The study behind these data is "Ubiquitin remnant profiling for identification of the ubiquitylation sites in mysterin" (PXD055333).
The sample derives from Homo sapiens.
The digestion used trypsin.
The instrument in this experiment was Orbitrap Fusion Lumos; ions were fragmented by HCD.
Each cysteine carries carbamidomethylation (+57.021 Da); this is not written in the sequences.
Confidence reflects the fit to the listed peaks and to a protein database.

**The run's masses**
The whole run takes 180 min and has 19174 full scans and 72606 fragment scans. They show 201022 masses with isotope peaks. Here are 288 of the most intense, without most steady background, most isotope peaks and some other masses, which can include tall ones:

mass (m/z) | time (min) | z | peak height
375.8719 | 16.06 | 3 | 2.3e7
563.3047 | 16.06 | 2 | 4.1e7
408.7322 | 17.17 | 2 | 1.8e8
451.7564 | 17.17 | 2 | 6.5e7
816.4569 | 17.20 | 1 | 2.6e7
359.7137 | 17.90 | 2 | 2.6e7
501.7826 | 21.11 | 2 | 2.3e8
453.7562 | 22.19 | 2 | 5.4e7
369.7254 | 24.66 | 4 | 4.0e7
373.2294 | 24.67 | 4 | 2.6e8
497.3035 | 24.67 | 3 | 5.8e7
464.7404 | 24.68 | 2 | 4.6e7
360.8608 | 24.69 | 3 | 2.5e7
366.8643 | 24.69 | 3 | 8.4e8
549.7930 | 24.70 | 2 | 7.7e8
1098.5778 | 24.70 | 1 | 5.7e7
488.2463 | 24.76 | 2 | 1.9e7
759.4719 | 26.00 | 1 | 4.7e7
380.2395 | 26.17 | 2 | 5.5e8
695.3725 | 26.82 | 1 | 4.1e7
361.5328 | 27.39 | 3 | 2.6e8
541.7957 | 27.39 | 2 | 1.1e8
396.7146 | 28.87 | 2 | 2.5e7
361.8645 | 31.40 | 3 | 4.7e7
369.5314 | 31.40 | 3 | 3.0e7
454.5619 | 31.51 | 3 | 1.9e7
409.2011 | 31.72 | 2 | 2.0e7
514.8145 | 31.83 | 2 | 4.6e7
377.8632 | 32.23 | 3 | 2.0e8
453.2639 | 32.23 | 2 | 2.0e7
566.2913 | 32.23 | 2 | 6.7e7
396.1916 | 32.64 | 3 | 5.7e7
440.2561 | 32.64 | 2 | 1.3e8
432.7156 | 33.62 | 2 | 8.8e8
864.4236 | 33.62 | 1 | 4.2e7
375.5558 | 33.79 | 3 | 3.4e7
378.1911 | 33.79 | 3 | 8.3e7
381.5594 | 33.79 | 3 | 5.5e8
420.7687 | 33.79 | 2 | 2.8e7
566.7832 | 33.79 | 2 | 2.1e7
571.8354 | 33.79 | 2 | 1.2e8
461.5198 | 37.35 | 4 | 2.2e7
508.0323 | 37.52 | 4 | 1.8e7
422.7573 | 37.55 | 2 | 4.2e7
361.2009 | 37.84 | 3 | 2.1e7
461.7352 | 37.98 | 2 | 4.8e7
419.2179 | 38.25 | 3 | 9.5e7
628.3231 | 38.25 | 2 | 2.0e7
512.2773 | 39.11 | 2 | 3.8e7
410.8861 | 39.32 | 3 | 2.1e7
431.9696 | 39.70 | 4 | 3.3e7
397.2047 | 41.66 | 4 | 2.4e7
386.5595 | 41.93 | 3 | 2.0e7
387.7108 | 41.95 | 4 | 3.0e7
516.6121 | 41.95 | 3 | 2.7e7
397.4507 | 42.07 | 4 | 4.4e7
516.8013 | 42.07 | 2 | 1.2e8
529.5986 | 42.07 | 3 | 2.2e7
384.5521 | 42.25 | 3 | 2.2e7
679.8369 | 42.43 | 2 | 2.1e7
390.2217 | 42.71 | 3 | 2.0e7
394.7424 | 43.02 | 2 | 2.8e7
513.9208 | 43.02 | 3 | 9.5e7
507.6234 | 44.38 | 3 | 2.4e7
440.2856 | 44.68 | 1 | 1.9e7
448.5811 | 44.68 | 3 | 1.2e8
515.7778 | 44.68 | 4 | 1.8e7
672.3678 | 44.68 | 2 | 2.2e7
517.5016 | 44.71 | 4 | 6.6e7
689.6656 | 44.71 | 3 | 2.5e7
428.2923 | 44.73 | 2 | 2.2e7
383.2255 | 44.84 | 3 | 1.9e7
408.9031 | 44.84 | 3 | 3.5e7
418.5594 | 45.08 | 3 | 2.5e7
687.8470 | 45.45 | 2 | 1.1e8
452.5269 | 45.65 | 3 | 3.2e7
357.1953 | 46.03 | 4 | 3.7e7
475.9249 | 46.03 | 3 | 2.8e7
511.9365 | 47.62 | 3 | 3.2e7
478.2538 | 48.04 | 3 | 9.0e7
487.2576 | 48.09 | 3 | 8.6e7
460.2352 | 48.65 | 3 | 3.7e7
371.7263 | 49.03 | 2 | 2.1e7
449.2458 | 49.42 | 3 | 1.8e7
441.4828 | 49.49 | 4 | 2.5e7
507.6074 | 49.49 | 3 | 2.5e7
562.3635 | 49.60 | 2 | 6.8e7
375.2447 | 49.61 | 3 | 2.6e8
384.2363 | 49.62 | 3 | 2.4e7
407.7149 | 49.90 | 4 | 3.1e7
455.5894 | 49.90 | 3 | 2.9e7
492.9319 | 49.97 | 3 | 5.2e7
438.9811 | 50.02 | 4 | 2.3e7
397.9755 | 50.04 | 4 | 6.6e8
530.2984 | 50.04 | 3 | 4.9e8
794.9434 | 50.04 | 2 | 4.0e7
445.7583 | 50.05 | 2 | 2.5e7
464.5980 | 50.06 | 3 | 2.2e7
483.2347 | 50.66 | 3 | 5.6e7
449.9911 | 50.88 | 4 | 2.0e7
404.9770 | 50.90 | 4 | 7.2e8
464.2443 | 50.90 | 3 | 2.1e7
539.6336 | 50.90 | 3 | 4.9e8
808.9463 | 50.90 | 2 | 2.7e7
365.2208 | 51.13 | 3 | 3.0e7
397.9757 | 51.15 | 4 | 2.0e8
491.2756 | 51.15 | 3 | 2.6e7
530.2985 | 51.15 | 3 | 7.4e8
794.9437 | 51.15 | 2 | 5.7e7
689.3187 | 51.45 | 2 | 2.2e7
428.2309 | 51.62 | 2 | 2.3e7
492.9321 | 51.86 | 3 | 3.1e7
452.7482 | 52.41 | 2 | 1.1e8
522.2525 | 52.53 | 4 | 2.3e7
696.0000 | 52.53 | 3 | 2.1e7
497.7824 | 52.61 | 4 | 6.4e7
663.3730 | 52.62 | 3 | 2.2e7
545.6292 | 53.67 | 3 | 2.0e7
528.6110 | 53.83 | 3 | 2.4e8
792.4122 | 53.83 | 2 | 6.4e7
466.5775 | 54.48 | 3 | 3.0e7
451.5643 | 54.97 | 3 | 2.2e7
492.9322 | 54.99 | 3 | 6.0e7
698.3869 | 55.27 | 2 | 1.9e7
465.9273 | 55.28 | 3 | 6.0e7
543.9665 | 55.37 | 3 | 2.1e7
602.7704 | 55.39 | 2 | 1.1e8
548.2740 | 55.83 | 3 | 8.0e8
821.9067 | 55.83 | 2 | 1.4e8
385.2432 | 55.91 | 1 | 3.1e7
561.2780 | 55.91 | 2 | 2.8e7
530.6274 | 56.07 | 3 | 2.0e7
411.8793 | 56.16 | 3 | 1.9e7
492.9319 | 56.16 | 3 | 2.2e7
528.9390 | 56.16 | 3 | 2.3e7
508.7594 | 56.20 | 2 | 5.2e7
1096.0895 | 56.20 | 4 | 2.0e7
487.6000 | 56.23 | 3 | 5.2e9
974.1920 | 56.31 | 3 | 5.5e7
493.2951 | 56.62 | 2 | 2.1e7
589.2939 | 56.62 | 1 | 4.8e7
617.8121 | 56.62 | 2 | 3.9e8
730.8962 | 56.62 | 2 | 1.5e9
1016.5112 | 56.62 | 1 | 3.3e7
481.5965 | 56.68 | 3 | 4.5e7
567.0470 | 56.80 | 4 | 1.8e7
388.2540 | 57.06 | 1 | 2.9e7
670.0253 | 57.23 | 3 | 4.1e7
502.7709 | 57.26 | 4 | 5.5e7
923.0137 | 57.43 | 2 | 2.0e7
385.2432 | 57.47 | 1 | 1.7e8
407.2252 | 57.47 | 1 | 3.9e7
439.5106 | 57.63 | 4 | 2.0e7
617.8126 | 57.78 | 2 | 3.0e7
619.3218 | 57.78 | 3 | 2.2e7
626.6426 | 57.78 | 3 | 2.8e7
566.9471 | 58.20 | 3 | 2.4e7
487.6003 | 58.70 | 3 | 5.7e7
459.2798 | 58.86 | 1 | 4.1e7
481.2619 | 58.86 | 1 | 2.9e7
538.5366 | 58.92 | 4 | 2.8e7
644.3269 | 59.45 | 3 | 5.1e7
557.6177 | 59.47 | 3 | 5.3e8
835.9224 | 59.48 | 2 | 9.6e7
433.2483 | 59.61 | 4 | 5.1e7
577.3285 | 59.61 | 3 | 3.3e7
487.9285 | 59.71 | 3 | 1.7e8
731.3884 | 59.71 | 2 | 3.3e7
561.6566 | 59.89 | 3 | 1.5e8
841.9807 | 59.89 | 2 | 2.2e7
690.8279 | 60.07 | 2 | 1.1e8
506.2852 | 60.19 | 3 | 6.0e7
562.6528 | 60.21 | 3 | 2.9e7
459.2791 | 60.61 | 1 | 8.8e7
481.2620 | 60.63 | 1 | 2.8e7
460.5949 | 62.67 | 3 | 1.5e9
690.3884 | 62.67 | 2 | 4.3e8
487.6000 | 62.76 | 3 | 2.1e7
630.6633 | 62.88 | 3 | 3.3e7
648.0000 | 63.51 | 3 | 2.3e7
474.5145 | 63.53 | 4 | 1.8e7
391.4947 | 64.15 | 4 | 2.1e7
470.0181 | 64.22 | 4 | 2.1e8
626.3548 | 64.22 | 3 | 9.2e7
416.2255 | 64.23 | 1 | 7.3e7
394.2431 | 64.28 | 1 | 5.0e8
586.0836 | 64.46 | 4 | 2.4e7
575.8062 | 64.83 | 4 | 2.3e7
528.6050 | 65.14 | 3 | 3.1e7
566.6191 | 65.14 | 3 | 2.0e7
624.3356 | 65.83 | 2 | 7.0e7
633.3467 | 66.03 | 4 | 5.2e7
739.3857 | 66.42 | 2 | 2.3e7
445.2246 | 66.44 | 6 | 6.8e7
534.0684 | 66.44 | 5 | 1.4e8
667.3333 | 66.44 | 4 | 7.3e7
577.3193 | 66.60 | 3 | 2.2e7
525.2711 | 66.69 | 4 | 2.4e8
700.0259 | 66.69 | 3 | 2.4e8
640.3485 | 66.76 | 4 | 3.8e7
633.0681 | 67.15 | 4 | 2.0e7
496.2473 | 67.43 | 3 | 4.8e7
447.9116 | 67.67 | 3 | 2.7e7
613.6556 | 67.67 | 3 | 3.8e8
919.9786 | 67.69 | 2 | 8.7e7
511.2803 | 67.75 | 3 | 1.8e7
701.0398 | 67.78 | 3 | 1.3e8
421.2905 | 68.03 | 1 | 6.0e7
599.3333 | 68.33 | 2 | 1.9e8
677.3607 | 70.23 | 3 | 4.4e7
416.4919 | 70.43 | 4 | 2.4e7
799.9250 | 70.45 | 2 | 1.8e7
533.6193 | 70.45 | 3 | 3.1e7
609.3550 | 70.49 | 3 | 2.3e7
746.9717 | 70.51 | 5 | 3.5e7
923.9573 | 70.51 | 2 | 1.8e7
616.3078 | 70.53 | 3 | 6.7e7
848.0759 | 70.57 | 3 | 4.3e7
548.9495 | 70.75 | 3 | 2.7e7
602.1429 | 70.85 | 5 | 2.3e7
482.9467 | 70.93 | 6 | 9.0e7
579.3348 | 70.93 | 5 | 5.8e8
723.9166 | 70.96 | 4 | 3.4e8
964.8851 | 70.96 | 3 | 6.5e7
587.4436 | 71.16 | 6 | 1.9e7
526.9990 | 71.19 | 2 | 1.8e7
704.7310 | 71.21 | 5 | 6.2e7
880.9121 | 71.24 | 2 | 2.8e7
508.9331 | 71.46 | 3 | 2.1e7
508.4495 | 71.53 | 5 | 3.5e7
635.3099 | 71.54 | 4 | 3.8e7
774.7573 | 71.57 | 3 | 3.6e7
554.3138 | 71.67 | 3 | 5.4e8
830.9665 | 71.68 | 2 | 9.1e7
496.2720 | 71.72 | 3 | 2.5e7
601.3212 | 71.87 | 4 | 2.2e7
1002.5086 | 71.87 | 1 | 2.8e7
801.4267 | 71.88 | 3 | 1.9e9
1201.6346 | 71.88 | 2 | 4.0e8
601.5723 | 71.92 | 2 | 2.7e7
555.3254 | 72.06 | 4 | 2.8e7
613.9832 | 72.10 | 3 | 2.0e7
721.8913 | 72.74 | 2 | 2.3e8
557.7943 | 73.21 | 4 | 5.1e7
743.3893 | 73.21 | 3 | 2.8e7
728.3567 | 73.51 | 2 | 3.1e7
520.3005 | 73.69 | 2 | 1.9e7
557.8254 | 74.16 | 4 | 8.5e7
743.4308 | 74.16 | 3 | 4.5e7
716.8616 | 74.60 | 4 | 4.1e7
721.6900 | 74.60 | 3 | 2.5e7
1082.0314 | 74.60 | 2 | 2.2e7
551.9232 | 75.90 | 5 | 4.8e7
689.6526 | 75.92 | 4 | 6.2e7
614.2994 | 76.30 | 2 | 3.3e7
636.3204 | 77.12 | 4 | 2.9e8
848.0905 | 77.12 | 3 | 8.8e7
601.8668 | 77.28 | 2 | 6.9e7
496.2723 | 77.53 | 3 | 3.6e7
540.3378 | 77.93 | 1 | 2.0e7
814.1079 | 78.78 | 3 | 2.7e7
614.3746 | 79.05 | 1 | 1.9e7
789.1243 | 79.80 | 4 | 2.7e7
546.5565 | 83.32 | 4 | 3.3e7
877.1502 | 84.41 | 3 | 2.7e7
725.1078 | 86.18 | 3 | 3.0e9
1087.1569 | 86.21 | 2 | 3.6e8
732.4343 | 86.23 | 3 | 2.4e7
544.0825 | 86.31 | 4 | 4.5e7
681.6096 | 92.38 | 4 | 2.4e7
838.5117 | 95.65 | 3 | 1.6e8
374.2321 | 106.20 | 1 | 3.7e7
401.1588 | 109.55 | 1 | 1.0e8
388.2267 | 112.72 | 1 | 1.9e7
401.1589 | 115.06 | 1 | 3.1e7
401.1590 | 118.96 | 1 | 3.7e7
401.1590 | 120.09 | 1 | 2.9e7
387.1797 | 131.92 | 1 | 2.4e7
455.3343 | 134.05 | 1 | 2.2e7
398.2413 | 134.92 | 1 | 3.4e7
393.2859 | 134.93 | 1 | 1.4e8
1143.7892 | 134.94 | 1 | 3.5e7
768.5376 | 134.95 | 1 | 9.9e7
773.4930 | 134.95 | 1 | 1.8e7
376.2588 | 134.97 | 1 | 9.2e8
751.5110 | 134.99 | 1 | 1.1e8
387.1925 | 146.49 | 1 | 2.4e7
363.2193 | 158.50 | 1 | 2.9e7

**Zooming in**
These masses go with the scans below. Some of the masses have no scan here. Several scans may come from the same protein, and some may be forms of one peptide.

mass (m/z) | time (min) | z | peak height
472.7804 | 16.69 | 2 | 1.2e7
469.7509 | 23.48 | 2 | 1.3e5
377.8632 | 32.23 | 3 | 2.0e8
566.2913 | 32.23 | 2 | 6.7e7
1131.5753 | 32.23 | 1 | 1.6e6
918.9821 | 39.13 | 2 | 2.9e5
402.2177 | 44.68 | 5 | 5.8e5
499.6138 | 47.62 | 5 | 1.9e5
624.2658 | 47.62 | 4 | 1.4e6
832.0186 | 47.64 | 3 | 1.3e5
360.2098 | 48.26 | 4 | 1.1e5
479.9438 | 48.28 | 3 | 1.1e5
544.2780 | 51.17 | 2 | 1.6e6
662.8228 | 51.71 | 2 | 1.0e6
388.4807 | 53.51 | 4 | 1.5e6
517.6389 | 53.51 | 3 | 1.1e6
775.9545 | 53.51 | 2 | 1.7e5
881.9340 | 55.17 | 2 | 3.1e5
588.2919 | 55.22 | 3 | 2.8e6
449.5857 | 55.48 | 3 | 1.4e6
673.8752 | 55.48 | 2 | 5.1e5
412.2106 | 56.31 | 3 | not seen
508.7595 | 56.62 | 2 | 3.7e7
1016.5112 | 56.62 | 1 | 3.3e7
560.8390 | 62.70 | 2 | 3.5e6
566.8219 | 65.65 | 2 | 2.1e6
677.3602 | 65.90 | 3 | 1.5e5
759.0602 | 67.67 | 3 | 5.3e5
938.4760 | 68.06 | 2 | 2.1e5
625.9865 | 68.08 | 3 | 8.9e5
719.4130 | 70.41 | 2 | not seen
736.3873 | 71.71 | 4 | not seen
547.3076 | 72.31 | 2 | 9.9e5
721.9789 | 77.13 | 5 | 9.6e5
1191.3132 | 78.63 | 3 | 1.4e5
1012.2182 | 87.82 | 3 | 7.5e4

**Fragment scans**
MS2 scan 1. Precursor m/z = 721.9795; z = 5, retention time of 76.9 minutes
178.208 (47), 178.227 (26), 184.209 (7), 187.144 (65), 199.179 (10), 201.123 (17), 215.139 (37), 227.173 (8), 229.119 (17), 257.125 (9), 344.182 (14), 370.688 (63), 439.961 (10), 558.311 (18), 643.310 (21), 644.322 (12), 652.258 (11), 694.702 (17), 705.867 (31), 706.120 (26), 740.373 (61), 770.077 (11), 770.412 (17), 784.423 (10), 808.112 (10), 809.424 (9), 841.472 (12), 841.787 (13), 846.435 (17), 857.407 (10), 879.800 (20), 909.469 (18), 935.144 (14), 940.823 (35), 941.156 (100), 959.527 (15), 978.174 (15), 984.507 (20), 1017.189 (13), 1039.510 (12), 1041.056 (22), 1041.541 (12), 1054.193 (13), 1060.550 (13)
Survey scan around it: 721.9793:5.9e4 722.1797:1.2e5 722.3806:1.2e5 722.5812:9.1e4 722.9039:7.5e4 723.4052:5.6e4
Peak annotations: 187.144 = a2, 215.139 = b2, 344.182 = int TLE, 370.688 = y6++, 558.311 = b5, 643.310 = y5, 740.373 = y6, 940.823 = y24+++, 941.156 = y24+++ iso1, 1039.510 = y9
Proposed peptide: TITLEVEPSDTIENVKAKIQDK(gg)EGIPPDQQR - doubtful, 25% or TITLEVEPSDTIENVKAK(gg)IQDKEGIPPDQQR - doubtful, 20% or TITLEVEPSDTIENVK(gg)AKIQDKEGIPPDQQR - doubtful, 15%
From: Ubiquitin-ribosomal protein eS31 fusion protein (RPS27A, P62979) (or a close relative), if the peptide is right

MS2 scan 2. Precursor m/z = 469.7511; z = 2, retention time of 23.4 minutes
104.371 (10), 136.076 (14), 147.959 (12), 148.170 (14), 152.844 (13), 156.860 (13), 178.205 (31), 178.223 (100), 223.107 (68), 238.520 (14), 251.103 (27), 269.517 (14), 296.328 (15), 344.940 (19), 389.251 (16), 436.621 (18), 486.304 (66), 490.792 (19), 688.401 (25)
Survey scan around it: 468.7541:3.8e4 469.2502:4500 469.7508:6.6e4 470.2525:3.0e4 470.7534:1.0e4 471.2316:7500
Peak annotations: 136.076 = Imm-Y, 223.107 = a2, 251.103 = b2, 389.251 = y2, 486.304 = y3, 688.401 = y5
Proposed peptide: SYTTPK(gg)K - leaning, 65% or SYTTPKK(gg) - doubtful, 25%
From: Ubiquitin-ribosomal protein eS31 fusion protein (RPS27A, P62979)

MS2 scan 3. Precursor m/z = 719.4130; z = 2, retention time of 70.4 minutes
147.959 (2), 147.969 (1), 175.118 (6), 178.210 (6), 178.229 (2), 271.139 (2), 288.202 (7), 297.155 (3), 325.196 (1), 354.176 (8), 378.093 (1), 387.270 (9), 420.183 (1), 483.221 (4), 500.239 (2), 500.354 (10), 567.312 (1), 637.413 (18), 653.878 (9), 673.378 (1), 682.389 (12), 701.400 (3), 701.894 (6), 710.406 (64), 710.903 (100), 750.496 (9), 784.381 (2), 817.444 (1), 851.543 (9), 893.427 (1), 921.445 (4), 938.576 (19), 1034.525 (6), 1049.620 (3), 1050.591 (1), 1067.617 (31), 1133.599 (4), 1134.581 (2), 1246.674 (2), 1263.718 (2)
Peak annotations: 175.118 = y1, 288.202 = y2, 354.176 = b2-NH3, 387.270 = y3, 483.221 = b3-NH3, 500.354 = y4, 637.413 = y5, 710.406 = p-H2O++, 710.903 = p-NH3++, 750.496 = y6, 784.381 = b6-NH3, 851.543 = y7, 921.445 = b7-NH3, 938.576 = y8, 1034.525 = b8-NH3, 1050.591 = y9-NH3, 1067.617 = y9, 1133.599 = b9-NH3, 1246.674 = b10-NH3
Proposed peptide: QK(gg)ESTLHLVLR - confident, 99%
From: Ubiquitin-ribosomal protein eS31 fusion protein (RPS27A, P62979) (or a close relative)

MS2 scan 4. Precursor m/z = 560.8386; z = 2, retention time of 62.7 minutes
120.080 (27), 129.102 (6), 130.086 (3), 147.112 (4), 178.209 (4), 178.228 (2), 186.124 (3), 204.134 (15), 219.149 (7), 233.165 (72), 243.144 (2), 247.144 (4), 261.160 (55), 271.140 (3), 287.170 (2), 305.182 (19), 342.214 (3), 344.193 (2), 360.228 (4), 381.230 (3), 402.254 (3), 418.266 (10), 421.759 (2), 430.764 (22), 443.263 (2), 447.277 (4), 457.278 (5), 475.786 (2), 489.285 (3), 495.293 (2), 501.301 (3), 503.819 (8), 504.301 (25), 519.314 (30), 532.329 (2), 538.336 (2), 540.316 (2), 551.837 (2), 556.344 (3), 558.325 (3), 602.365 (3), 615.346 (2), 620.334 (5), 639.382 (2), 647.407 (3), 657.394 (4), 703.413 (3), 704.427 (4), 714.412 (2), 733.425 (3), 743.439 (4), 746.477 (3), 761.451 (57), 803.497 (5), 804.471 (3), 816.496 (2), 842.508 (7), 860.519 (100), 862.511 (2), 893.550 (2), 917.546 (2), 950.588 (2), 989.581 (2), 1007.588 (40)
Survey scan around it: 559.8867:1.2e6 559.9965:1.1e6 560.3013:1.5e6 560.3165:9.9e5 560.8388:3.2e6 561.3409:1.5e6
Peak annotations: 120.080 = Imm-F, 129.102 = y1-H2O, 130.086 = y1-NH3, 147.112 = y1, 186.124 = y2-H2O, 204.134 = y2, 219.149 = int FV-CO, 233.165 = a2, 247.144 = int FV, 261.160 = b2, 287.170 = y3-H2O, 305.182 = y3, 342.214 = b3-H2O, 344.193 = int K(gg)T, 360.228 = b3, 381.230 = y6++, 418.266 = y4, 421.759 = y7-H2O++, 430.764 = y7++, 443.263 = int VK(gg)T, 457.278 = int K(gg)TL, 489.285 = int FVK(gg), 495.293 = y8-H2O++, 501.301 = y5-H2O, 504.301 = y8++, 519.314 = y5, 551.837 = p-H2O++, 556.344 = int VK(gg)TL, 558.325 = int K(gg)TLT, 602.365 = b4, 703.413 = b5, 743.439 = y6-H2O, 761.451 = y6, 816.496 = b6, 842.508 = y7-H2O, 860.519 = y7, 917.546 = b7, 989.581 = y8-H2O, 1007.588 = y8
Proposed peptide: IFVK(gg)TLTGK - confident, 99%
From: Ubiquitin-ribosomal protein eS31 fusion protein (RPS27A, P62979) (or a close relative)

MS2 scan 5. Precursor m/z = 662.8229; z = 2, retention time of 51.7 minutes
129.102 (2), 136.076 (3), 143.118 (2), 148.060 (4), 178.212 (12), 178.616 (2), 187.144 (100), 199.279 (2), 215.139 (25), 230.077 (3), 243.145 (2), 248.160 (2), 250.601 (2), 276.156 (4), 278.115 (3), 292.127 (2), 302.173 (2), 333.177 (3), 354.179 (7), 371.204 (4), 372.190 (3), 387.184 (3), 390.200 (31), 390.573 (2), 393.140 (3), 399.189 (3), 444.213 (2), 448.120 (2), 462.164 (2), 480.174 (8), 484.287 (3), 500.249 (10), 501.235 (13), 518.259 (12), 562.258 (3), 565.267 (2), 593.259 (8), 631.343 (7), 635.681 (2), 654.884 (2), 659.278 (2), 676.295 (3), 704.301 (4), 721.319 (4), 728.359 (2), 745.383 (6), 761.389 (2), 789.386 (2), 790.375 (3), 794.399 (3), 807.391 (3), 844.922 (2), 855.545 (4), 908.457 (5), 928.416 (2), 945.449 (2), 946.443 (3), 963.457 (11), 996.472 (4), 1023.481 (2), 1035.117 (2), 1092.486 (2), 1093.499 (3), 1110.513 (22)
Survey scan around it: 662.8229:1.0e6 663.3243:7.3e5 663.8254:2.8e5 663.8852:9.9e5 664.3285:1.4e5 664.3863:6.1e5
Peak annotations: 136.076 = Imm-Y, 148.060 = y1, 187.144 = a2, 215.139 = b2, 278.115 = int YN, 302.173 = b3, 371.204 = int QK(gg), 372.190 = y2-H2O, 390.200 = y2, 393.140 = int DYN, 399.189 = b4-H2O, 480.174 = int SDYN, 484.287 = int IQK(gg), 500.249 = y3-H2O, 501.235 = y3-NH3, 518.259 = y3, 562.258 = b5-H2O, 631.343 = y4, 676.295 = b6-H2O, 728.359 = y5-NH3, 745.383 = y5, 789.386 = b7-H2O, 790.375 = b7-NH3, 807.391 = b7, 908.457 = y6, 1023.481 = y7, 1092.486 = y8-H2O, 1093.499 = y8-NH3, 1110.513 = y8
Proposed peptide: TLSDYNIQK(gg)E - confident, 99%
From: Ubiquitin-ribosomal protein eS31 fusion protein (RPS27A, P62979) (or a close relative)

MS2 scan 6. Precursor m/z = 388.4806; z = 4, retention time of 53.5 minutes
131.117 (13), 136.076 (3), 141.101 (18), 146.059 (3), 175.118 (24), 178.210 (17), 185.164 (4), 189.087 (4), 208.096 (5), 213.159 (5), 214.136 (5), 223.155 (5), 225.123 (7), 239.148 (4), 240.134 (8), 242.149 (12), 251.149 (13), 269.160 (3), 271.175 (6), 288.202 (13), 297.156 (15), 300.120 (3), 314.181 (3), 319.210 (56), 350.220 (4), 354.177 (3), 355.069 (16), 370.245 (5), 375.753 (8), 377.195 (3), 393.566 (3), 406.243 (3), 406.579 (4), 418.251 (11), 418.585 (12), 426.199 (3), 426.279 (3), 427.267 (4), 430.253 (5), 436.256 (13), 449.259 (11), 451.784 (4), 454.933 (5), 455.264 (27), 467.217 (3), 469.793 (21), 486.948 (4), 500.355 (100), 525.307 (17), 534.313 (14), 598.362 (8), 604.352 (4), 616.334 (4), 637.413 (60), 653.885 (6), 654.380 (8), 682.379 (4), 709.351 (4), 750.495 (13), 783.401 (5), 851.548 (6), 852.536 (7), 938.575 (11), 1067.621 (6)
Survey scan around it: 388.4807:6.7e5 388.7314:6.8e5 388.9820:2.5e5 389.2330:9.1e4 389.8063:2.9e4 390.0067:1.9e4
Against scan 3, this peptide measures about 113.08 Da heavier. The peaks in common include scan 3's y1, y2, y4, y5, y6, y7, y8 and y9.
Peak annotations: 175.118 = y1, 185.164 = int LV-CO, 189.087 = int ST, 213.159 = int LV, 223.155 = int LH-CO, 225.123 = b2-NH3, 242.149 = b2, 251.149 = int LH, 271.175 = y2-NH3, 288.202 = y2, 319.210 = y5++, 350.220 = int HLV, 370.245 = y3-NH3, 375.753 = y6++, 426.279 = y7++, 469.793 = y8++, 500.355 = y4, 525.307 = y9-H2O++, 534.313 = y9++, 637.413 = y5, 750.495 = y6, 783.401 = b6-H2O, 851.548 = y7, 938.575 = y8, 1067.621 = y9
Proposed peptide: IQK(gg)ESTLHLVLR - confident, 99%
From: Ubiquitin-ribosomal protein eS31 fusion protein (RPS27A, P62979) (or a close relative)

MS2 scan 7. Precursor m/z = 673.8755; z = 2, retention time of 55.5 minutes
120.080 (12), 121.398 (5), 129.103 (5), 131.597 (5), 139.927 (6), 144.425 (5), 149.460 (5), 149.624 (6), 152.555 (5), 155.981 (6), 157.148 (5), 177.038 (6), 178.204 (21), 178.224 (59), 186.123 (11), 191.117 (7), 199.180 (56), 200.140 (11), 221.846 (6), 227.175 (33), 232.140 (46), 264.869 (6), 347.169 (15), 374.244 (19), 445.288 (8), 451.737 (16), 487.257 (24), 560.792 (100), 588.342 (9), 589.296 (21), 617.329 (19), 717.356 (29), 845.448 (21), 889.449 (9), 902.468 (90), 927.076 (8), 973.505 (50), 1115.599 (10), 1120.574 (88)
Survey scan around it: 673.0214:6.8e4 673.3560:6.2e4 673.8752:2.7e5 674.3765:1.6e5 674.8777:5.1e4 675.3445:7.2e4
Peak annotations: 120.080 = Imm-F, 186.123 = int GK, 199.180 = a2, 227.175 = b2, 232.140 = y2, 347.169 = y3, 374.244 = b3, 445.288 = b4, 451.737 = y8++, 487.257 = y9++, 560.792 = y10++, 589.296 = y5, 617.329 = y11++, 717.356 = y6, 845.448 = y7, 902.468 = y8, 973.505 = y9, 1115.599 = b10, 1120.574 = y10
Proposed peptide: LIFAGKQLEDGR - confident, 99%
From: Ubiquitin-ribosomal protein eS31 fusion protein (RPS27A, P62979) (or a close relative)

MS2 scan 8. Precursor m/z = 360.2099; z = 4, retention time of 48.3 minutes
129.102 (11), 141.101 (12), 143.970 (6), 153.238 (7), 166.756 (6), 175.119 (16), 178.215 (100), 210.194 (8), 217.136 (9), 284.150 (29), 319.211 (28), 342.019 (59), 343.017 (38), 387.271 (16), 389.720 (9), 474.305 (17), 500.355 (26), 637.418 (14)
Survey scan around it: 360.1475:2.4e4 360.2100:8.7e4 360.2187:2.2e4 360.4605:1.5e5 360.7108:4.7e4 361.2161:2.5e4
The same neutral mass as scan 3, in a different charge state, but 22 min earlier. Shared peaks include scan 3's y1, y3, y4 and y5.
Peak annotations: 175.119 = y1, 319.211 = y5++, 387.271 = y3, 500.355 = y4, 637.418 = y5
Proposed peptide: QK(gg)ESTLHLVLR - fairly confident, 90%
From: Ubiquitin-ribosomal protein eS31 fusion protein (RPS27A, P62979) (or a close relative)

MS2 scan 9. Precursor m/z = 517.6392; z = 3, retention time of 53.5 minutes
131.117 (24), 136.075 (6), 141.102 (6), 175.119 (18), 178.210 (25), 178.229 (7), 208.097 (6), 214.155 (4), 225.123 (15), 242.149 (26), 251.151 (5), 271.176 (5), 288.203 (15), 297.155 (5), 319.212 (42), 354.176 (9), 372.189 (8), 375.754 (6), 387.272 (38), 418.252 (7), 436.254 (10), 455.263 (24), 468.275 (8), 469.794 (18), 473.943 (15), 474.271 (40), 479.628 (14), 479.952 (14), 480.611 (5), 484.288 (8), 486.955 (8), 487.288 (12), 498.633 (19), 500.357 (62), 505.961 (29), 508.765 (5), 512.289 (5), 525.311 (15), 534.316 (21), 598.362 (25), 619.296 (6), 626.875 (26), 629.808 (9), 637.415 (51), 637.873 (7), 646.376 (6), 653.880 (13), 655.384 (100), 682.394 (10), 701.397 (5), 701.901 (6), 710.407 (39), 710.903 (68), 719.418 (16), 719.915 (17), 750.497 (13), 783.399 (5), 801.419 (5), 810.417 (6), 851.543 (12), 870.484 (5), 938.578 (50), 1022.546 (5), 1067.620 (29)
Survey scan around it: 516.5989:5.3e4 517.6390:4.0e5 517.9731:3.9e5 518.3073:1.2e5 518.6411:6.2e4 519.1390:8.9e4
The same neutral mass as scan 6, in a different charge state and at about the same time. Shared peaks include that scan's y5++, y6, y6++, y7, y8, y8++, y9 and y9++.
Peak annotations: 175.119 = y1, 214.155 = a2, 225.123 = b2-NH3, 242.149 = b2, 251.151 = int LH, 271.176 = y2-NH3, 288.203 = y2, 319.212 = y5++, 354.176 = int K(gg)E-H2O, 372.189 = int K(gg)E, 375.754 = y6++, 387.272 = y3, 469.794 = y8++, 484.288 = b3, 500.357 = y4, 525.311 = y9-H2O++, 534.316 = y9++, 637.415 = y5, 646.376 = y10-H2O++, 655.384 = y10++, 710.407 = y11-H2O++, 710.903 = y11-NH3++, 719.418 = y11++, 719.915 = y11++ iso1, 750.497 = y6, 783.399 = b6-H2O, 801.419 = b6, 851.543 = y7, 938.578 = y8, 1067.620 = y9
Proposed peptide: IQK(gg)ESTLHLVLR - confident, 99%
From: Ubiquitin-ribosomal protein eS31 fusion protein (RPS27A, P62979) (or a close relative)

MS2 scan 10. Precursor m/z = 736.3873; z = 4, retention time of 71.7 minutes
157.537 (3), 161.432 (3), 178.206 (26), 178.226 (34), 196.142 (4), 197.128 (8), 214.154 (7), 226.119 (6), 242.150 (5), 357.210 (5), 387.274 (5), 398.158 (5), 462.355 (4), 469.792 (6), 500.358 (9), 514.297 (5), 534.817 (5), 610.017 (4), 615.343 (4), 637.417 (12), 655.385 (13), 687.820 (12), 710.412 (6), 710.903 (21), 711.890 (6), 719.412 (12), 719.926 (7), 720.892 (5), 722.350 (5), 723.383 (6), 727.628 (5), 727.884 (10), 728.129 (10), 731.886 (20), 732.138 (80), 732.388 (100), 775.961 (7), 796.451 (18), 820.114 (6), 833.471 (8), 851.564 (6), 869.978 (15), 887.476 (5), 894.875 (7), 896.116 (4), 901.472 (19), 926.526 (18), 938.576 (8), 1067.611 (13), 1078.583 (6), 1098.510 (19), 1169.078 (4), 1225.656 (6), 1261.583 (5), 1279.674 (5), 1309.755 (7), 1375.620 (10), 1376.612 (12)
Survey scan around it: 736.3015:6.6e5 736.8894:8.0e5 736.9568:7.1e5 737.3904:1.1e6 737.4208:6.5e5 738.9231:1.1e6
Compared with scan 9, this peptide measures about 1391.62 Da heavier. Shared peaks include scan 9's y3, y4, y5, y8, y8++, y9, y10++ and y11++.
Peak annotations: 214.154 = a2, 242.150 = b2, 387.274 = y3, 469.792 = y8++, 500.358 = y4, 610.017 = y14+++, 637.417 = y5, 655.385 = y10++, 687.820 = b12-H2O++, 710.412 = y11-H2O++, 710.903 = y11-NH3++, 719.412 = y11++, 731.886 = p-H2O++++, 732.138 = p-NH3++++, 732.388 = p-NH3++++ iso1, 775.961 = y12++, 938.576 = y8, 1067.611 = y9, 1098.510 = b10-NH3, 1261.583 = b11-NH3, 1309.755 = y10, 1375.620 = b12-NH3, 1376.612 = b12-NH3 iso1
Proposed peptide: QLEDGRTLSDYNIQK(gg)ESTLHLVLR - fairly confident, 90%
From: Ubiquitin-ribosomal protein eS31 fusion protein (RPS27A, P62979) (or a close relative)

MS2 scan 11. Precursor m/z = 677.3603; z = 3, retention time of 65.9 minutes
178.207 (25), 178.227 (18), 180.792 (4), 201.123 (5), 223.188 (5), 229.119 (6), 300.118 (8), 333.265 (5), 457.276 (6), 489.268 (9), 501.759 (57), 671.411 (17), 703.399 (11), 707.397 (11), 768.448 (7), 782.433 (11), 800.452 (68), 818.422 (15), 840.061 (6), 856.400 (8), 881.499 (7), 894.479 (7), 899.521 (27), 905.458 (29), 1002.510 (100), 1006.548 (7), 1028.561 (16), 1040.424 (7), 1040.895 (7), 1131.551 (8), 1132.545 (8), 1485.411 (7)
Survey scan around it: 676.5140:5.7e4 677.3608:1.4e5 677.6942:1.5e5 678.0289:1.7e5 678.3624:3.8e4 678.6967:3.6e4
Peak annotations: 201.123 = int EV-CO, 229.119 = int EV, 300.118 = int PSD, 457.276 = b3, 489.268 = y4, 501.759 = y9++, 671.411 = b5, 703.399 = y6, 800.452 = b6, 818.422 = y7, 899.521 = b7, 905.458 = y8, 1002.510 = y9, 1028.561 = b8, 1131.551 = y10, 1132.545 = y10 iso1
Proposed peptide: K(gg)TITLEVEPSDTIENVK - confident, 99%
From: Ubiquitin-ribosomal protein eS31 fusion protein (RPS27A, P62979) (or a close relative)

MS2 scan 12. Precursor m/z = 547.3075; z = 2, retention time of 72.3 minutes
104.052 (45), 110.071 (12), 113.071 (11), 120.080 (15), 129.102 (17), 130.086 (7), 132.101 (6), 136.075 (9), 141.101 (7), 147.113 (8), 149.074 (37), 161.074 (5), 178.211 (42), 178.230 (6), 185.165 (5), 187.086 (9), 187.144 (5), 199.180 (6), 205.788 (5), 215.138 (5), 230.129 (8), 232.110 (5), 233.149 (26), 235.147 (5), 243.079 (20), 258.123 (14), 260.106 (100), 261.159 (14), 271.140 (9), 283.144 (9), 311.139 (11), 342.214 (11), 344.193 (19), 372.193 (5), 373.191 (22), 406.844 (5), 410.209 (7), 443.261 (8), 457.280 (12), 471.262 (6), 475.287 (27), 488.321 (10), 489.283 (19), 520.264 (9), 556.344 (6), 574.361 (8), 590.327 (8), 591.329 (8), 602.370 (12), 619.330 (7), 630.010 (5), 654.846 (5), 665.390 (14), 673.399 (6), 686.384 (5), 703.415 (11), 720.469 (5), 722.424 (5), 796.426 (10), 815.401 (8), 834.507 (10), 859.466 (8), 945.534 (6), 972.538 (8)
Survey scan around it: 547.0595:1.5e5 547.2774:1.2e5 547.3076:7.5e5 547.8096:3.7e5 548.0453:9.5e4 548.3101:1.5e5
Peak annotations: 104.052 = Imm-M, 120.080 = Imm-F, 132.101 = y1, 215.138 = y2-H2O, 232.110 = a2, 233.149 = y2, 243.079 = b2-NH3, 260.106 = b2, 261.159 = int IF, 342.214 = int VK(gg), 344.193 = int K(gg)T, 373.191 = b3, 443.261 = int VK(gg)T, 457.280 = y3-H2O, 475.287 = y3, 489.283 = int FVK(gg), 520.264 = b4, 556.344 = y4-H2O, 574.361 = y4, 590.327 = int FVK(gg)T, 591.329 = a5, 602.370 = int IFVK(gg), 619.330 = b5, 703.415 = y5-H2O, 834.507 = y6, 945.534 = y7-NH3
Proposed peptide: MQIFVK(gg)TL - confident, 99%
From: Ubiquitin-ribosomal protein eS31 fusion protein (RPS27A, P62979) (or a close relative)

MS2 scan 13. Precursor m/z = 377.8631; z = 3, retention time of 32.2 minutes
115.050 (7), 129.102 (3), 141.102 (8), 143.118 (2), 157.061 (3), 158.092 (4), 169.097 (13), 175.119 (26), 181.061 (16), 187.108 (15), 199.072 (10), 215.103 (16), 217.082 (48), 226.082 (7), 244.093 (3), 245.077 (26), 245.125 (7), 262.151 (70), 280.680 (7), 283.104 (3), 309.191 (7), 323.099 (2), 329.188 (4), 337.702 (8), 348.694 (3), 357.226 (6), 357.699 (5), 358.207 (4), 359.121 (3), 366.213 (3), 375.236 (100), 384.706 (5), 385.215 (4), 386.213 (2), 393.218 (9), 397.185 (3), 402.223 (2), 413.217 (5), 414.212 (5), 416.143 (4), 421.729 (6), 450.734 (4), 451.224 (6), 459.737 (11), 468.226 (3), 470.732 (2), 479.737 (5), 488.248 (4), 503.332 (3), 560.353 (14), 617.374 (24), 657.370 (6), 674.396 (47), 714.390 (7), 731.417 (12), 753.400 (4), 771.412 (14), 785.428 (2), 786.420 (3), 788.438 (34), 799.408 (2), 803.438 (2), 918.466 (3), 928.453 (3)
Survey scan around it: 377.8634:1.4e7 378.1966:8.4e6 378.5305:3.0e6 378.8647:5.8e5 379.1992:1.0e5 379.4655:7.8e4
Peak annotations: 158.092 = y1-NH3, 175.119 = y1, 187.108 = a2, 215.103 = b2, 217.082 = int DE-CO, 226.082 = int EN-H2O, 244.093 = int EN, 245.077 = int DE, 245.125 = y2-NH3, 262.151 = y2, 309.191 = y4++, 329.188 = y5-NH3++, 337.702 = y5++, 357.226 = y3-H2O, 358.207 = y3-NH3, 359.121 = int DEN, 375.236 = y3, 386.213 = y6-NH3++, 414.212 = int NGK(gg), 416.143 = int DENG, 450.734 = y7-NH3++, 617.374 = y4, 657.370 = y5-NH3, 674.396 = y5, 771.412 = y6-NH3, 788.438 = y6
Proposed peptide: VDENGK(gg)ISR - confident, 99%
From: Ubiquitin-ribosomal protein eS31 fusion protein (RPS27A, P62979)

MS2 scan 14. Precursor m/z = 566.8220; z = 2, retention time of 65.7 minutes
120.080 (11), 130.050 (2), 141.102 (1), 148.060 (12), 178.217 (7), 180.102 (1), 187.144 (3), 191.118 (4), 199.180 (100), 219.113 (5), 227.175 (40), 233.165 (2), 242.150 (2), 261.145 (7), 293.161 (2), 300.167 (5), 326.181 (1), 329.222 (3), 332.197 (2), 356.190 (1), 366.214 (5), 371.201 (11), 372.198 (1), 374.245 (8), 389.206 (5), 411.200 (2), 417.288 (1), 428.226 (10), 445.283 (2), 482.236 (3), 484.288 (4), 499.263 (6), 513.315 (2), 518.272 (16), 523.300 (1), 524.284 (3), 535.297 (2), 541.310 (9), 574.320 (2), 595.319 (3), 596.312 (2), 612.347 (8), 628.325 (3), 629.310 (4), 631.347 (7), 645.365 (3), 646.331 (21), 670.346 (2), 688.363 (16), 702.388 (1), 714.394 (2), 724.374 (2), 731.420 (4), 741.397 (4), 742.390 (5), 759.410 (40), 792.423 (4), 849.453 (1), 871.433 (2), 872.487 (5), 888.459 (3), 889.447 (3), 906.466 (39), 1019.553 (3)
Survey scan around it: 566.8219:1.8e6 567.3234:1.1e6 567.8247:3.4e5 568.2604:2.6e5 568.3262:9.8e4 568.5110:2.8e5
Relative to scan 7, the neutral mass is about 214.11 Da lighter. Recurring here: that scan's b2, b3 and b4. Moved by the same mass: scan 7's y7 to 631.347 (y4 here), y8 to 688.363 (y5 here), y9 to 759.410 (y6 here), y10 to 906.466 (y7 here).
Peak annotations: 120.080 = Imm-F, 130.050 = y1-H2O, 148.060 = y1, 191.118 = int FA-CO, 199.180 = a2, 219.113 = int FA, 227.175 = b2, 242.150 = int QL, 261.145 = y2, 300.167 = int GK(gg), 332.197 = int IFA, 371.201 = y6-H2O++, 374.245 = b3, 389.206 = y3, 417.288 = a4, 428.226 = int GK(gg)Q, 445.283 = b4, 484.288 = b5-H2O, 499.263 = int AGK(gg)Q, 518.272 = int FAGK(gg), 541.310 = int GK(gg)QL, 631.347 = y4, 670.346 = y5-H2O, 688.363 = y5, 741.397 = y6-H2O, 759.410 = y6, 872.487 = b7, 888.459 = y7-H2O, 889.447 = y7-NH3, 906.466 = y7, 1019.553 = y8
Proposed peptide: LIFAGK(gg)QLE - confident, 99%
From: Ubiquitin-ribosomal protein eS31 fusion protein (RPS27A, P62979) (or a close relative)

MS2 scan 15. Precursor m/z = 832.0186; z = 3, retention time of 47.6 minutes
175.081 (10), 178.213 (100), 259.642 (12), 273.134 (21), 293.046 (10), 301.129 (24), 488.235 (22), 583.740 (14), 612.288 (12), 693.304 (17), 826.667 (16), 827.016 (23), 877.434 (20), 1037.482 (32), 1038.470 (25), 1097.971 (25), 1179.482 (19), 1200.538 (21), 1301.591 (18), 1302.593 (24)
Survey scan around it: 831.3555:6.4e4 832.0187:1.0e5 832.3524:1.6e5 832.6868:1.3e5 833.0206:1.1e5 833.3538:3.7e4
Peak annotations: 273.134 = a2, 301.129 = b2, 488.235 = y4, 877.434 = y7, 1037.482 = y8, 1200.538 = y9, 1301.591 = y10, 1302.593 = y10 iso1
Proposed peptide: HYCGK(gg)CCLTYCFNKPEDK - fairly confident, 90%
From: Ubiquitin-ribosomal protein eS31 fusion protein (RPS27A, P62979)

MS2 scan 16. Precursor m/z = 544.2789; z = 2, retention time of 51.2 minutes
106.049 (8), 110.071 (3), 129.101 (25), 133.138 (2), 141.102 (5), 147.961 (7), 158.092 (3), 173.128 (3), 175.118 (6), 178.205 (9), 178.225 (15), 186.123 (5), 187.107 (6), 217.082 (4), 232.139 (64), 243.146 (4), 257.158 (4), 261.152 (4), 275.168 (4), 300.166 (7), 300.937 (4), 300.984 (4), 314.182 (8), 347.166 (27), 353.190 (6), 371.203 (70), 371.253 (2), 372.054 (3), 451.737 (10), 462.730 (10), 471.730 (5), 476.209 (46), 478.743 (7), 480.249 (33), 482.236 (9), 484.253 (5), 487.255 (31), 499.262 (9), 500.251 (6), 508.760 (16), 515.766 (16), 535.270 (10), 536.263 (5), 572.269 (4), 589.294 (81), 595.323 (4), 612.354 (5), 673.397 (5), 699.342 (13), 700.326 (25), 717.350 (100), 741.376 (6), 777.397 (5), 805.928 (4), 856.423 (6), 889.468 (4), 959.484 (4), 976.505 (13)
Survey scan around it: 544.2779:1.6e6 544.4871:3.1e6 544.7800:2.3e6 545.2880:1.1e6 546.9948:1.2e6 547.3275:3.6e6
Compared with scan 7, the neutral mass is about 259.19 Da lighter. Shared peaks include that scan's y2, y3, y5 and y6. Moved by the same mass: scan 7's b10 to 856.423 (b7 here).
Peak annotations: 158.092 = y1-NH3, 175.118 = y1, 232.139 = y2, 300.166 = int GK(gg), 347.166 = y3, 353.190 = b3-H2O, 371.203 = b3, 471.730 = y7-NH3++, 476.209 = y4, 480.249 = y7++, 482.236 = b4-NH3, 499.262 = b4, 500.251 = y8-NH3++, 508.760 = y8++, 535.270 = p-H2O++, 572.269 = y5-NH3, 589.294 = y5, 595.323 = b5-NH3, 612.354 = b5, 699.342 = y6-H2O, 700.326 = y6-NH3, 717.350 = y6, 741.376 = b6, 856.423 = b7, 959.484 = y7
Proposed peptide: AGK(gg)QLEDGR - confident, 99%
From: Ubiquitin-ribosomal protein eS31 fusion protein (RPS27A, P62979) (or a close relative)

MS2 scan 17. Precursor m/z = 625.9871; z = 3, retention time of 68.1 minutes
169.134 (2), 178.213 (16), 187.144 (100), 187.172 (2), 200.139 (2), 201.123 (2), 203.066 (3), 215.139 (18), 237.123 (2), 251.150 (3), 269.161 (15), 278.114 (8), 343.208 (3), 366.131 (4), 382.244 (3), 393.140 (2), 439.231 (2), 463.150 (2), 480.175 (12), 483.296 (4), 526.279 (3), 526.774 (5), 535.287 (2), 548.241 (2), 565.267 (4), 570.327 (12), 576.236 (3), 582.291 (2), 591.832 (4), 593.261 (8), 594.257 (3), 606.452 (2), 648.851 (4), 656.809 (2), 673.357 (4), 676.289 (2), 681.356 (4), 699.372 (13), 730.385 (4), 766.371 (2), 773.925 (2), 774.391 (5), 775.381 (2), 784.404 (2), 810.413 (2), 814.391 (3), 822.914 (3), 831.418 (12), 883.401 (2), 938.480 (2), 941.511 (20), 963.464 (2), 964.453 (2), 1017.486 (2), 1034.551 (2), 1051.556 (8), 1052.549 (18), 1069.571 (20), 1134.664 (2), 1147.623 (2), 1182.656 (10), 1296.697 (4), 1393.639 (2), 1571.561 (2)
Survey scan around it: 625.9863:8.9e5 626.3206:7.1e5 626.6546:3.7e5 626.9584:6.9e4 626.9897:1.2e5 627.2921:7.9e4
Against scan 5, this peptide measures about 551.31 Da heavier. Shared peaks include scan 5's b2. Shifted by that mass: that scan's y1 to 699.372 (y6 here), y2 to 941.511 (y7 here), y3 to 1069.571 (y8 here), y4 to 1182.656 (y9 here), y5 to 1296.697 (y10 here).
Peak annotations: 187.144 = a2, 201.123 = int LS, 203.066 = int SD, 215.139 = b2, 251.150 = y2-H2O, 269.161 = y2, 278.114 = int YN, 366.131 = int SDY, 382.244 = y3, 393.140 = int DYN, 439.231 = int STLH, 480.175 = int SDYN, 483.296 = y4, 526.279 = y8-H2O++, 526.774 = y8-NH3++, 535.287 = y8++, 570.327 = y5, 591.832 = y9++, 648.851 = y10++, 676.289 = b6-H2O, 681.356 = y6-H2O, 699.372 = y6, 730.385 = y11++, 831.418 = y13++, 938.480 = p++, 941.511 = y7, 1051.556 = y8-H2O, 1052.549 = y8-NH3, 1069.571 = y8, 1182.656 = y9, 1296.697 = y10
Proposed peptide: TLSDYNIQK(gg)ESTLHL - confident, 99%
From: Ubiquitin-ribosomal protein eS31 fusion protein (RPS27A, P62979) (or a close relative)

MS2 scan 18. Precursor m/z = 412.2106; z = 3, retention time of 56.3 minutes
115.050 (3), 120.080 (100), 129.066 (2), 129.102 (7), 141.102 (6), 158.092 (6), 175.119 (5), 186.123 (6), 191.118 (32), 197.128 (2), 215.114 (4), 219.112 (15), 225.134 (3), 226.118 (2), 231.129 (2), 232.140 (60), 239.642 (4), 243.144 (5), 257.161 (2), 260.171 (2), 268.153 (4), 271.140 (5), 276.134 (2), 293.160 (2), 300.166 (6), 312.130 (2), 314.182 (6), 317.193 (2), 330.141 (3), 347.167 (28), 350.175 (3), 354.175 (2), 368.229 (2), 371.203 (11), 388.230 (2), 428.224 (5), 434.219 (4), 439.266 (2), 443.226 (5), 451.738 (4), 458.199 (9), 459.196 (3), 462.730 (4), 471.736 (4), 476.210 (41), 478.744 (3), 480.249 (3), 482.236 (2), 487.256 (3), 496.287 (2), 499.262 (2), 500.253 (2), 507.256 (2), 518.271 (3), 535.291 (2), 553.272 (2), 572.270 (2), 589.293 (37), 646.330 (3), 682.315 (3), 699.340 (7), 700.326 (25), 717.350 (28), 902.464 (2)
Relative to scan 16, this peptide measures about 147.07 Da heavier. Shared peaks include scan 16's y1, y2, y3, y4, y5, y6 and y7++. Shifted by that mass: that scan's b3 to 518.271 (b4 here), b4 to 646.330 (b5 here).
Peak annotations: 120.080 = Imm-F, 129.066 = int AG, 158.092 = y1-NH3, 175.119 = y1, 191.118 = a2, 215.114 = y2-NH3, 219.112 = b2, 232.140 = y2, 276.134 = b3, 300.166 = int GK(gg), 330.141 = y3-NH3, 347.167 = y3, 350.175 = y6-H2O++, 371.203 = b6-H2O++, 428.224 = int GK(gg)Q, 458.199 = y4-H2O, 471.736 = y7-NH3++, 476.210 = y4, 480.249 = y7++, 499.262 = int AGK(gg)Q, 518.271 = b4, 572.270 = y5-NH3, 589.293 = y5, 646.330 = b5, 699.340 = y6-H2O, 700.326 = y6-NH3, 717.350 = y6
Proposed peptide: FAGK(gg)QLEDGR - confident, 99%
From: Ubiquitin-ribosomal protein eS31 fusion protein (RPS27A, P62979) (or a close relative)

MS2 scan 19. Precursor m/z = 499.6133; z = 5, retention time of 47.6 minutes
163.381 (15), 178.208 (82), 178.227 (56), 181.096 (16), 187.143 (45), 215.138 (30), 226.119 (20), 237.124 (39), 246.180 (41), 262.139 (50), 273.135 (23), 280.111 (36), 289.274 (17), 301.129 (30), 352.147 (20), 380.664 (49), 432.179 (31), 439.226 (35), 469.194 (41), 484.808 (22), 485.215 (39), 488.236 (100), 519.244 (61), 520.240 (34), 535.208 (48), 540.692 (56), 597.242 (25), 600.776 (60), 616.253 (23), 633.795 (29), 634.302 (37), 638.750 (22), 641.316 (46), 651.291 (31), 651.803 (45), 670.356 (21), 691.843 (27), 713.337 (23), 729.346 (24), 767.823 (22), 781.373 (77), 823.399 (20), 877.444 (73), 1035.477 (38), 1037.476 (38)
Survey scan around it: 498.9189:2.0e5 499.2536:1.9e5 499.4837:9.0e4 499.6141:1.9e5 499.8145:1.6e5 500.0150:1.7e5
Same neutral mass as scan 15, at another charge and at about the same time. The peaks in common include scan 15's b2, y4, y7 and y8.
Peak annotations: 187.143 = int LT-CO, 215.138 = int LT, 262.139 = y2, 273.135 = a2, 301.129 = b2, 380.664 = b5++, 432.179 = b9+++, 439.226 = y7++, 488.236 = y4, 519.244 = y8++, 540.692 = b7++, 597.242 = b8++, 600.776 = y9++, 638.750 = b9-H2O++, 651.291 = y10++, 713.337 = y6-NH3, 877.444 = y7, 1037.476 = y8
Proposed peptide: HYCGK(gg)CCLTYCFNKPEDK - confident, 99%
From: Ubiquitin-ribosomal protein eS31 fusion protein (RPS27A, P62979)

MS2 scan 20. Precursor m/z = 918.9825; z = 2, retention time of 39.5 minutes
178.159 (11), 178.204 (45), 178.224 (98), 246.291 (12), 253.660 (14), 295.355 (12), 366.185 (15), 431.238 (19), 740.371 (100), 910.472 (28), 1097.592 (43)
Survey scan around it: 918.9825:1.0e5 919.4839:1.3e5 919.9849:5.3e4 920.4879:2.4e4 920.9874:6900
Peak annotations: 431.238 = y3, 740.371 = y6, 910.472 = y8, 1097.592 = b9
Proposed peptide: AKIQDK(gg)EGIPPDQQR - tentative, 40% or AK(gg)IQDKEGIPPDQQR - doubtful, 15%
From: Ubiquitin-ribosomal protein eS31 fusion protein (RPS27A, P62979) (or a close relative), if the peptide is right

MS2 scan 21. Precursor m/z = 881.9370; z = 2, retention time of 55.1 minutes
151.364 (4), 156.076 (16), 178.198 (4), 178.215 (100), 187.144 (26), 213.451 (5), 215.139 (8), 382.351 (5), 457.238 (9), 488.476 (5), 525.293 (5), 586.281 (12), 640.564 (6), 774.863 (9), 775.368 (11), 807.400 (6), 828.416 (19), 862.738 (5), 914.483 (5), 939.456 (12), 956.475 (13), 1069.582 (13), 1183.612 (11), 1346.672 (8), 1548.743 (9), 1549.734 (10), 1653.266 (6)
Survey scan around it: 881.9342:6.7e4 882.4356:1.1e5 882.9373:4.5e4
Relative to scan 17, this peptide measures about 113.08 Da lighter. The peaks in common include scan 17's b2. Moved by the same mass: that scan's y2 to 156.076 (y1 here), y5 to 457.238 (y4 here), y6 to 586.281 (y5 here), y7 to 828.416 (y6 here), y8 to 956.475 (y7 here).
Peak annotations: 156.076 = y1, 187.144 = a2, 215.139 = b2, 457.238 = y4, 586.281 = y5, 774.863 = y12++, 775.368 = y12++ iso1, 807.400 = b7, 828.416 = y6, 939.456 = y7-NH3, 956.475 = y7, 1069.582 = y8, 1183.612 = y9, 1346.672 = y10, 1548.743 = y12, 1549.734 = y12 iso1
Proposed peptide: TLSDYNIQK(gg)ESTLH - confident, 99%
From: Ubiquitin-ribosomal protein eS31 fusion protein (RPS27A, P62979) (or a close relative)

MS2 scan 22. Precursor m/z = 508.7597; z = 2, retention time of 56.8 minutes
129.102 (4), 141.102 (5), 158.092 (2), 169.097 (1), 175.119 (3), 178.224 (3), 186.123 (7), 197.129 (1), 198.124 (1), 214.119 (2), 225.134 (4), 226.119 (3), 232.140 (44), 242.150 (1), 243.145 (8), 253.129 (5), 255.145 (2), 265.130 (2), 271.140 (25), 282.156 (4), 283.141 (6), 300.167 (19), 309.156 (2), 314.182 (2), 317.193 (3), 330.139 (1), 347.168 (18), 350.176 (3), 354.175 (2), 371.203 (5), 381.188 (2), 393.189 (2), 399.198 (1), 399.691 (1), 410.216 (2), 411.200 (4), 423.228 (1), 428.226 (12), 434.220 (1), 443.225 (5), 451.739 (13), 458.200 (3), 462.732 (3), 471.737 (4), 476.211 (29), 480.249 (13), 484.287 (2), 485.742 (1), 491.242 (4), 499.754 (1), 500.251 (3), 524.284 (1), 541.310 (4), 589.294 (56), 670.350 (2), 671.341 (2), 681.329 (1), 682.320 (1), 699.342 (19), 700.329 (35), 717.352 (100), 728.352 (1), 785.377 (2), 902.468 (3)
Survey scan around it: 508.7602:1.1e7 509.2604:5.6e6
Compared with scan 16, the neutral mass is about 71.04 Da lighter. Recurring here: scan 16's y1, y2, y3, y4, y5, y6 and y7++. Moved by the same mass: scan 16's b3 to 300.167 (b2 here), b4 to 428.226 (b3 here), b5 to 541.310 (b4 here), b6 to 670.350 (b5 here), b7 to 785.377 (b6 here).
Peak annotations: 158.092 = y1-NH3, 175.119 = y1, 232.140 = y2, 242.150 = int QL, 282.156 = b2-H2O, 283.141 = b2-NH3, 300.167 = b2, 330.139 = y3-NH3, 347.168 = y3, 350.176 = y6-H2O++, 371.203 = int K(gg)Q, 393.189 = b6++, 410.216 = b3-H2O, 411.200 = b3-NH3, 428.226 = b3, 458.200 = y4-H2O, 471.737 = y7-NH3++, 476.211 = y4, 480.249 = y7++, 484.287 = int K(gg)QL, 499.754 = p-H2O++, 500.251 = p-NH3++, 524.284 = b4-NH3, 541.310 = b4, 589.294 = y5, 670.350 = b5, 699.342 = y6-H2O, 700.329 = y6-NH3, 717.352 = y6, 785.377 = b6
Proposed peptide: GK(gg)QLEDGR - confident, 99%
From: Ubiquitin-ribosomal protein eS31 fusion protein (RPS27A, P62979) (or a close relative)

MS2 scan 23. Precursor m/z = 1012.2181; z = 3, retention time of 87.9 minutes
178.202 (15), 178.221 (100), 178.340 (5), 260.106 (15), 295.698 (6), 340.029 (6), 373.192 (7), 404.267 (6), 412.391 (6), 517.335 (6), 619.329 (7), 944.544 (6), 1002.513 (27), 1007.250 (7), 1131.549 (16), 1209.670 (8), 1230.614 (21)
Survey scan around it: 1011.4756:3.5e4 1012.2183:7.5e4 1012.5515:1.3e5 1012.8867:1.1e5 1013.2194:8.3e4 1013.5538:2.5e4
Compared with scan 12, the neutral mass is about 1941.03 Da heavier. The peaks in common include that scan's b2, b3 and b5.
Peak annotations: 260.106 = b2, 373.192 = b3, 619.329 = b5, 944.544 = b8-NH3, 1002.513 = y9, 1131.549 = y10, 1230.614 = y11
Proposed peptide: MQIFVKTLTGKTITLEVEPSDTIENVK - tentative, 60%
From: Ubiquitin-ribosomal protein eS31 fusion protein (RPS27A, P62979) (or a close relative), if the peptide is right

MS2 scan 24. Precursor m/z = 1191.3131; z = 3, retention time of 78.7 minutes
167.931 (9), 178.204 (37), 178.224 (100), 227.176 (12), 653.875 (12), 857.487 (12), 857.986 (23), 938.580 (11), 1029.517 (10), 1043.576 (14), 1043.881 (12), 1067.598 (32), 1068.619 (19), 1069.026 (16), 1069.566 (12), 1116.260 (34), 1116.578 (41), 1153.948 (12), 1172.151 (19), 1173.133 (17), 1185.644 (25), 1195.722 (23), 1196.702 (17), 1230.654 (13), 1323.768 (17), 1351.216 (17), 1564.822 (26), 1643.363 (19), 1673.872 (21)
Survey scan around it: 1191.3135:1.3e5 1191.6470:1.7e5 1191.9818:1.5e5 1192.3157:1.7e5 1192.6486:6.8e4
Peak annotations: 227.176 = b2, 653.875 = y11-NH3++, 857.487 = y14++, 857.986 = y14++ iso1, 938.580 = y8, 1116.578 = b19-NH3++, 1172.151 = y20++, 1185.644 = p-NH3+++, 1195.722 = y10, 1323.768 = y11
Proposed peptide: LIFAGK(gg)QLEDGRTLSDYNIQKESTLHLVLR - tentative, 60%
From: Ubiquitin-ribosomal protein eS31 fusion protein (RPS27A, P62979) (or a close relative), if the peptide is right

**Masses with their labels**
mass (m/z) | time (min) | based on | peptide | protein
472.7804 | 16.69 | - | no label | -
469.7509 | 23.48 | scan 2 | SYTTPK(gg)K (site uncertain) | RPS27A
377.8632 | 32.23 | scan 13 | VDENGK(gg)ISR | RPS27A
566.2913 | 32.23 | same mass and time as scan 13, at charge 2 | VDENGK(gg)ISR | RPS27A
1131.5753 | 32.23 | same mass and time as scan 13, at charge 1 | VDENGK(gg)ISR | RPS27A
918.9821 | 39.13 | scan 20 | AKIQDK(gg)EGIPPDQQR (only a guess) | RPS27A (or a close relative), if the peptide is right
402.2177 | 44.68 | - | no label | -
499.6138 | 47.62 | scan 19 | HYCGK(gg)CCLTYCFNKPEDK | RPS27A
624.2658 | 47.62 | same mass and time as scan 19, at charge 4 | HYCGK(gg)CCLTYCFNKPEDK | RPS27A
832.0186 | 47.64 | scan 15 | HYCGK(gg)CCLTYCFNKPEDK | RPS27A
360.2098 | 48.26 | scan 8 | QK(gg)ESTLHLVLR | RPS27A (or a close relative)
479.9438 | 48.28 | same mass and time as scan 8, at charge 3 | QK(gg)ESTLHLVLR | RPS27A (or a close relative)
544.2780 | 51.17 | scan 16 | AGK(gg)QLEDGR | RPS27A (or a close relative)
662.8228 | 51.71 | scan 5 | TLSDYNIQK(gg)E | RPS27A (or a close relative)
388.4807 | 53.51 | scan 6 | IQK(gg)ESTLHLVLR | RPS27A (or a close relative)
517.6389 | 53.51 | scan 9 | IQK(gg)ESTLHLVLR | RPS27A (or a close relative)
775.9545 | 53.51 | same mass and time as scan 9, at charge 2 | IQK(gg)ESTLHLVLR | RPS27A (or a close relative)
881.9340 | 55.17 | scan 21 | TLSDYNIQK(gg)ESTLH | RPS27A (or a close relative)
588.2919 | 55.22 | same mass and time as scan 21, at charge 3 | TLSDYNIQK(gg)ESTLH | RPS27A (or a close relative)
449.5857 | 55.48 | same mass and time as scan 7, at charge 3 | LIFAGKQLEDGR | RPS27A (or a close relative)
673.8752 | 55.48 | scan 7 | LIFAGKQLEDGR | RPS27A (or a close relative)
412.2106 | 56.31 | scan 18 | FAGK(gg)QLEDGR | RPS27A (or a close relative)
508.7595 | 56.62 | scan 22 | GK(gg)QLEDGR | RPS27A (or a close relative)
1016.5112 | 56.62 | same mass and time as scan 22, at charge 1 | GK(gg)QLEDGR | RPS27A (or a close relative)
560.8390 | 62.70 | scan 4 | IFVK(gg)TLTGK | RPS27A (or a close relative)
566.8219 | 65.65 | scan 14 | LIFAGK(gg)QLE | RPS27A (or a close relative)
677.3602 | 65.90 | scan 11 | K(gg)TITLEVEPSDTIENVK | RPS27A (or a close relative)
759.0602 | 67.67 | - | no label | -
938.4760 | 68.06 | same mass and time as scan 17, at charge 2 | TLSDYNIQK(gg)ESTLHL | RPS27A (or a close relative)
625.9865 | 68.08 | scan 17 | TLSDYNIQK(gg)ESTLHL | RPS27A (or a close relative)
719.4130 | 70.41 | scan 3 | QK(gg)ESTLHLVLR | RPS27A (or a close relative)
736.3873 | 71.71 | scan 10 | QLEDGRTLSDYNIQK(gg)ESTLHLVLR | RPS27A (or a close relative)
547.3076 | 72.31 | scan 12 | MQIFVK(gg)TL | RPS27A (or a close relative)
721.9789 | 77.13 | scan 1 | TITLEVEPSDTIENVKAKIQDK(gg)EGIPPDQQR (only a guess) | RPS27A (or a close relative), if the peptide is right
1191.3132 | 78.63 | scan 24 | LIFAGK(gg)QLEDGRTLSDYNIQKESTLHLVLR (uncertain) | RPS27A (or a close relative), if the peptide is right
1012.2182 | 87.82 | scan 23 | MQIFVKTLTGKTITLEVEPSDTIENVK (uncertain) | RPS27A (or a close relative), if the peptide is right

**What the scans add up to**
- Scans 2, 3, 4, 5, 6, 7, 8, 9, 10, 11, 12, 13, 14, 15, 16, 17, 18, 19, 21 and 22: 17 peptides of Ubiquitin-ribosomal protein eS31 fusion protein (RPS27A, P62979). These scans cover residues 1-27, 43-72, 84-90, 108-116 and 139-156 of its 156 residues. 14 of the peptides could also come from a close relative. Scans 1, 20, 23 and 24 may belong here too.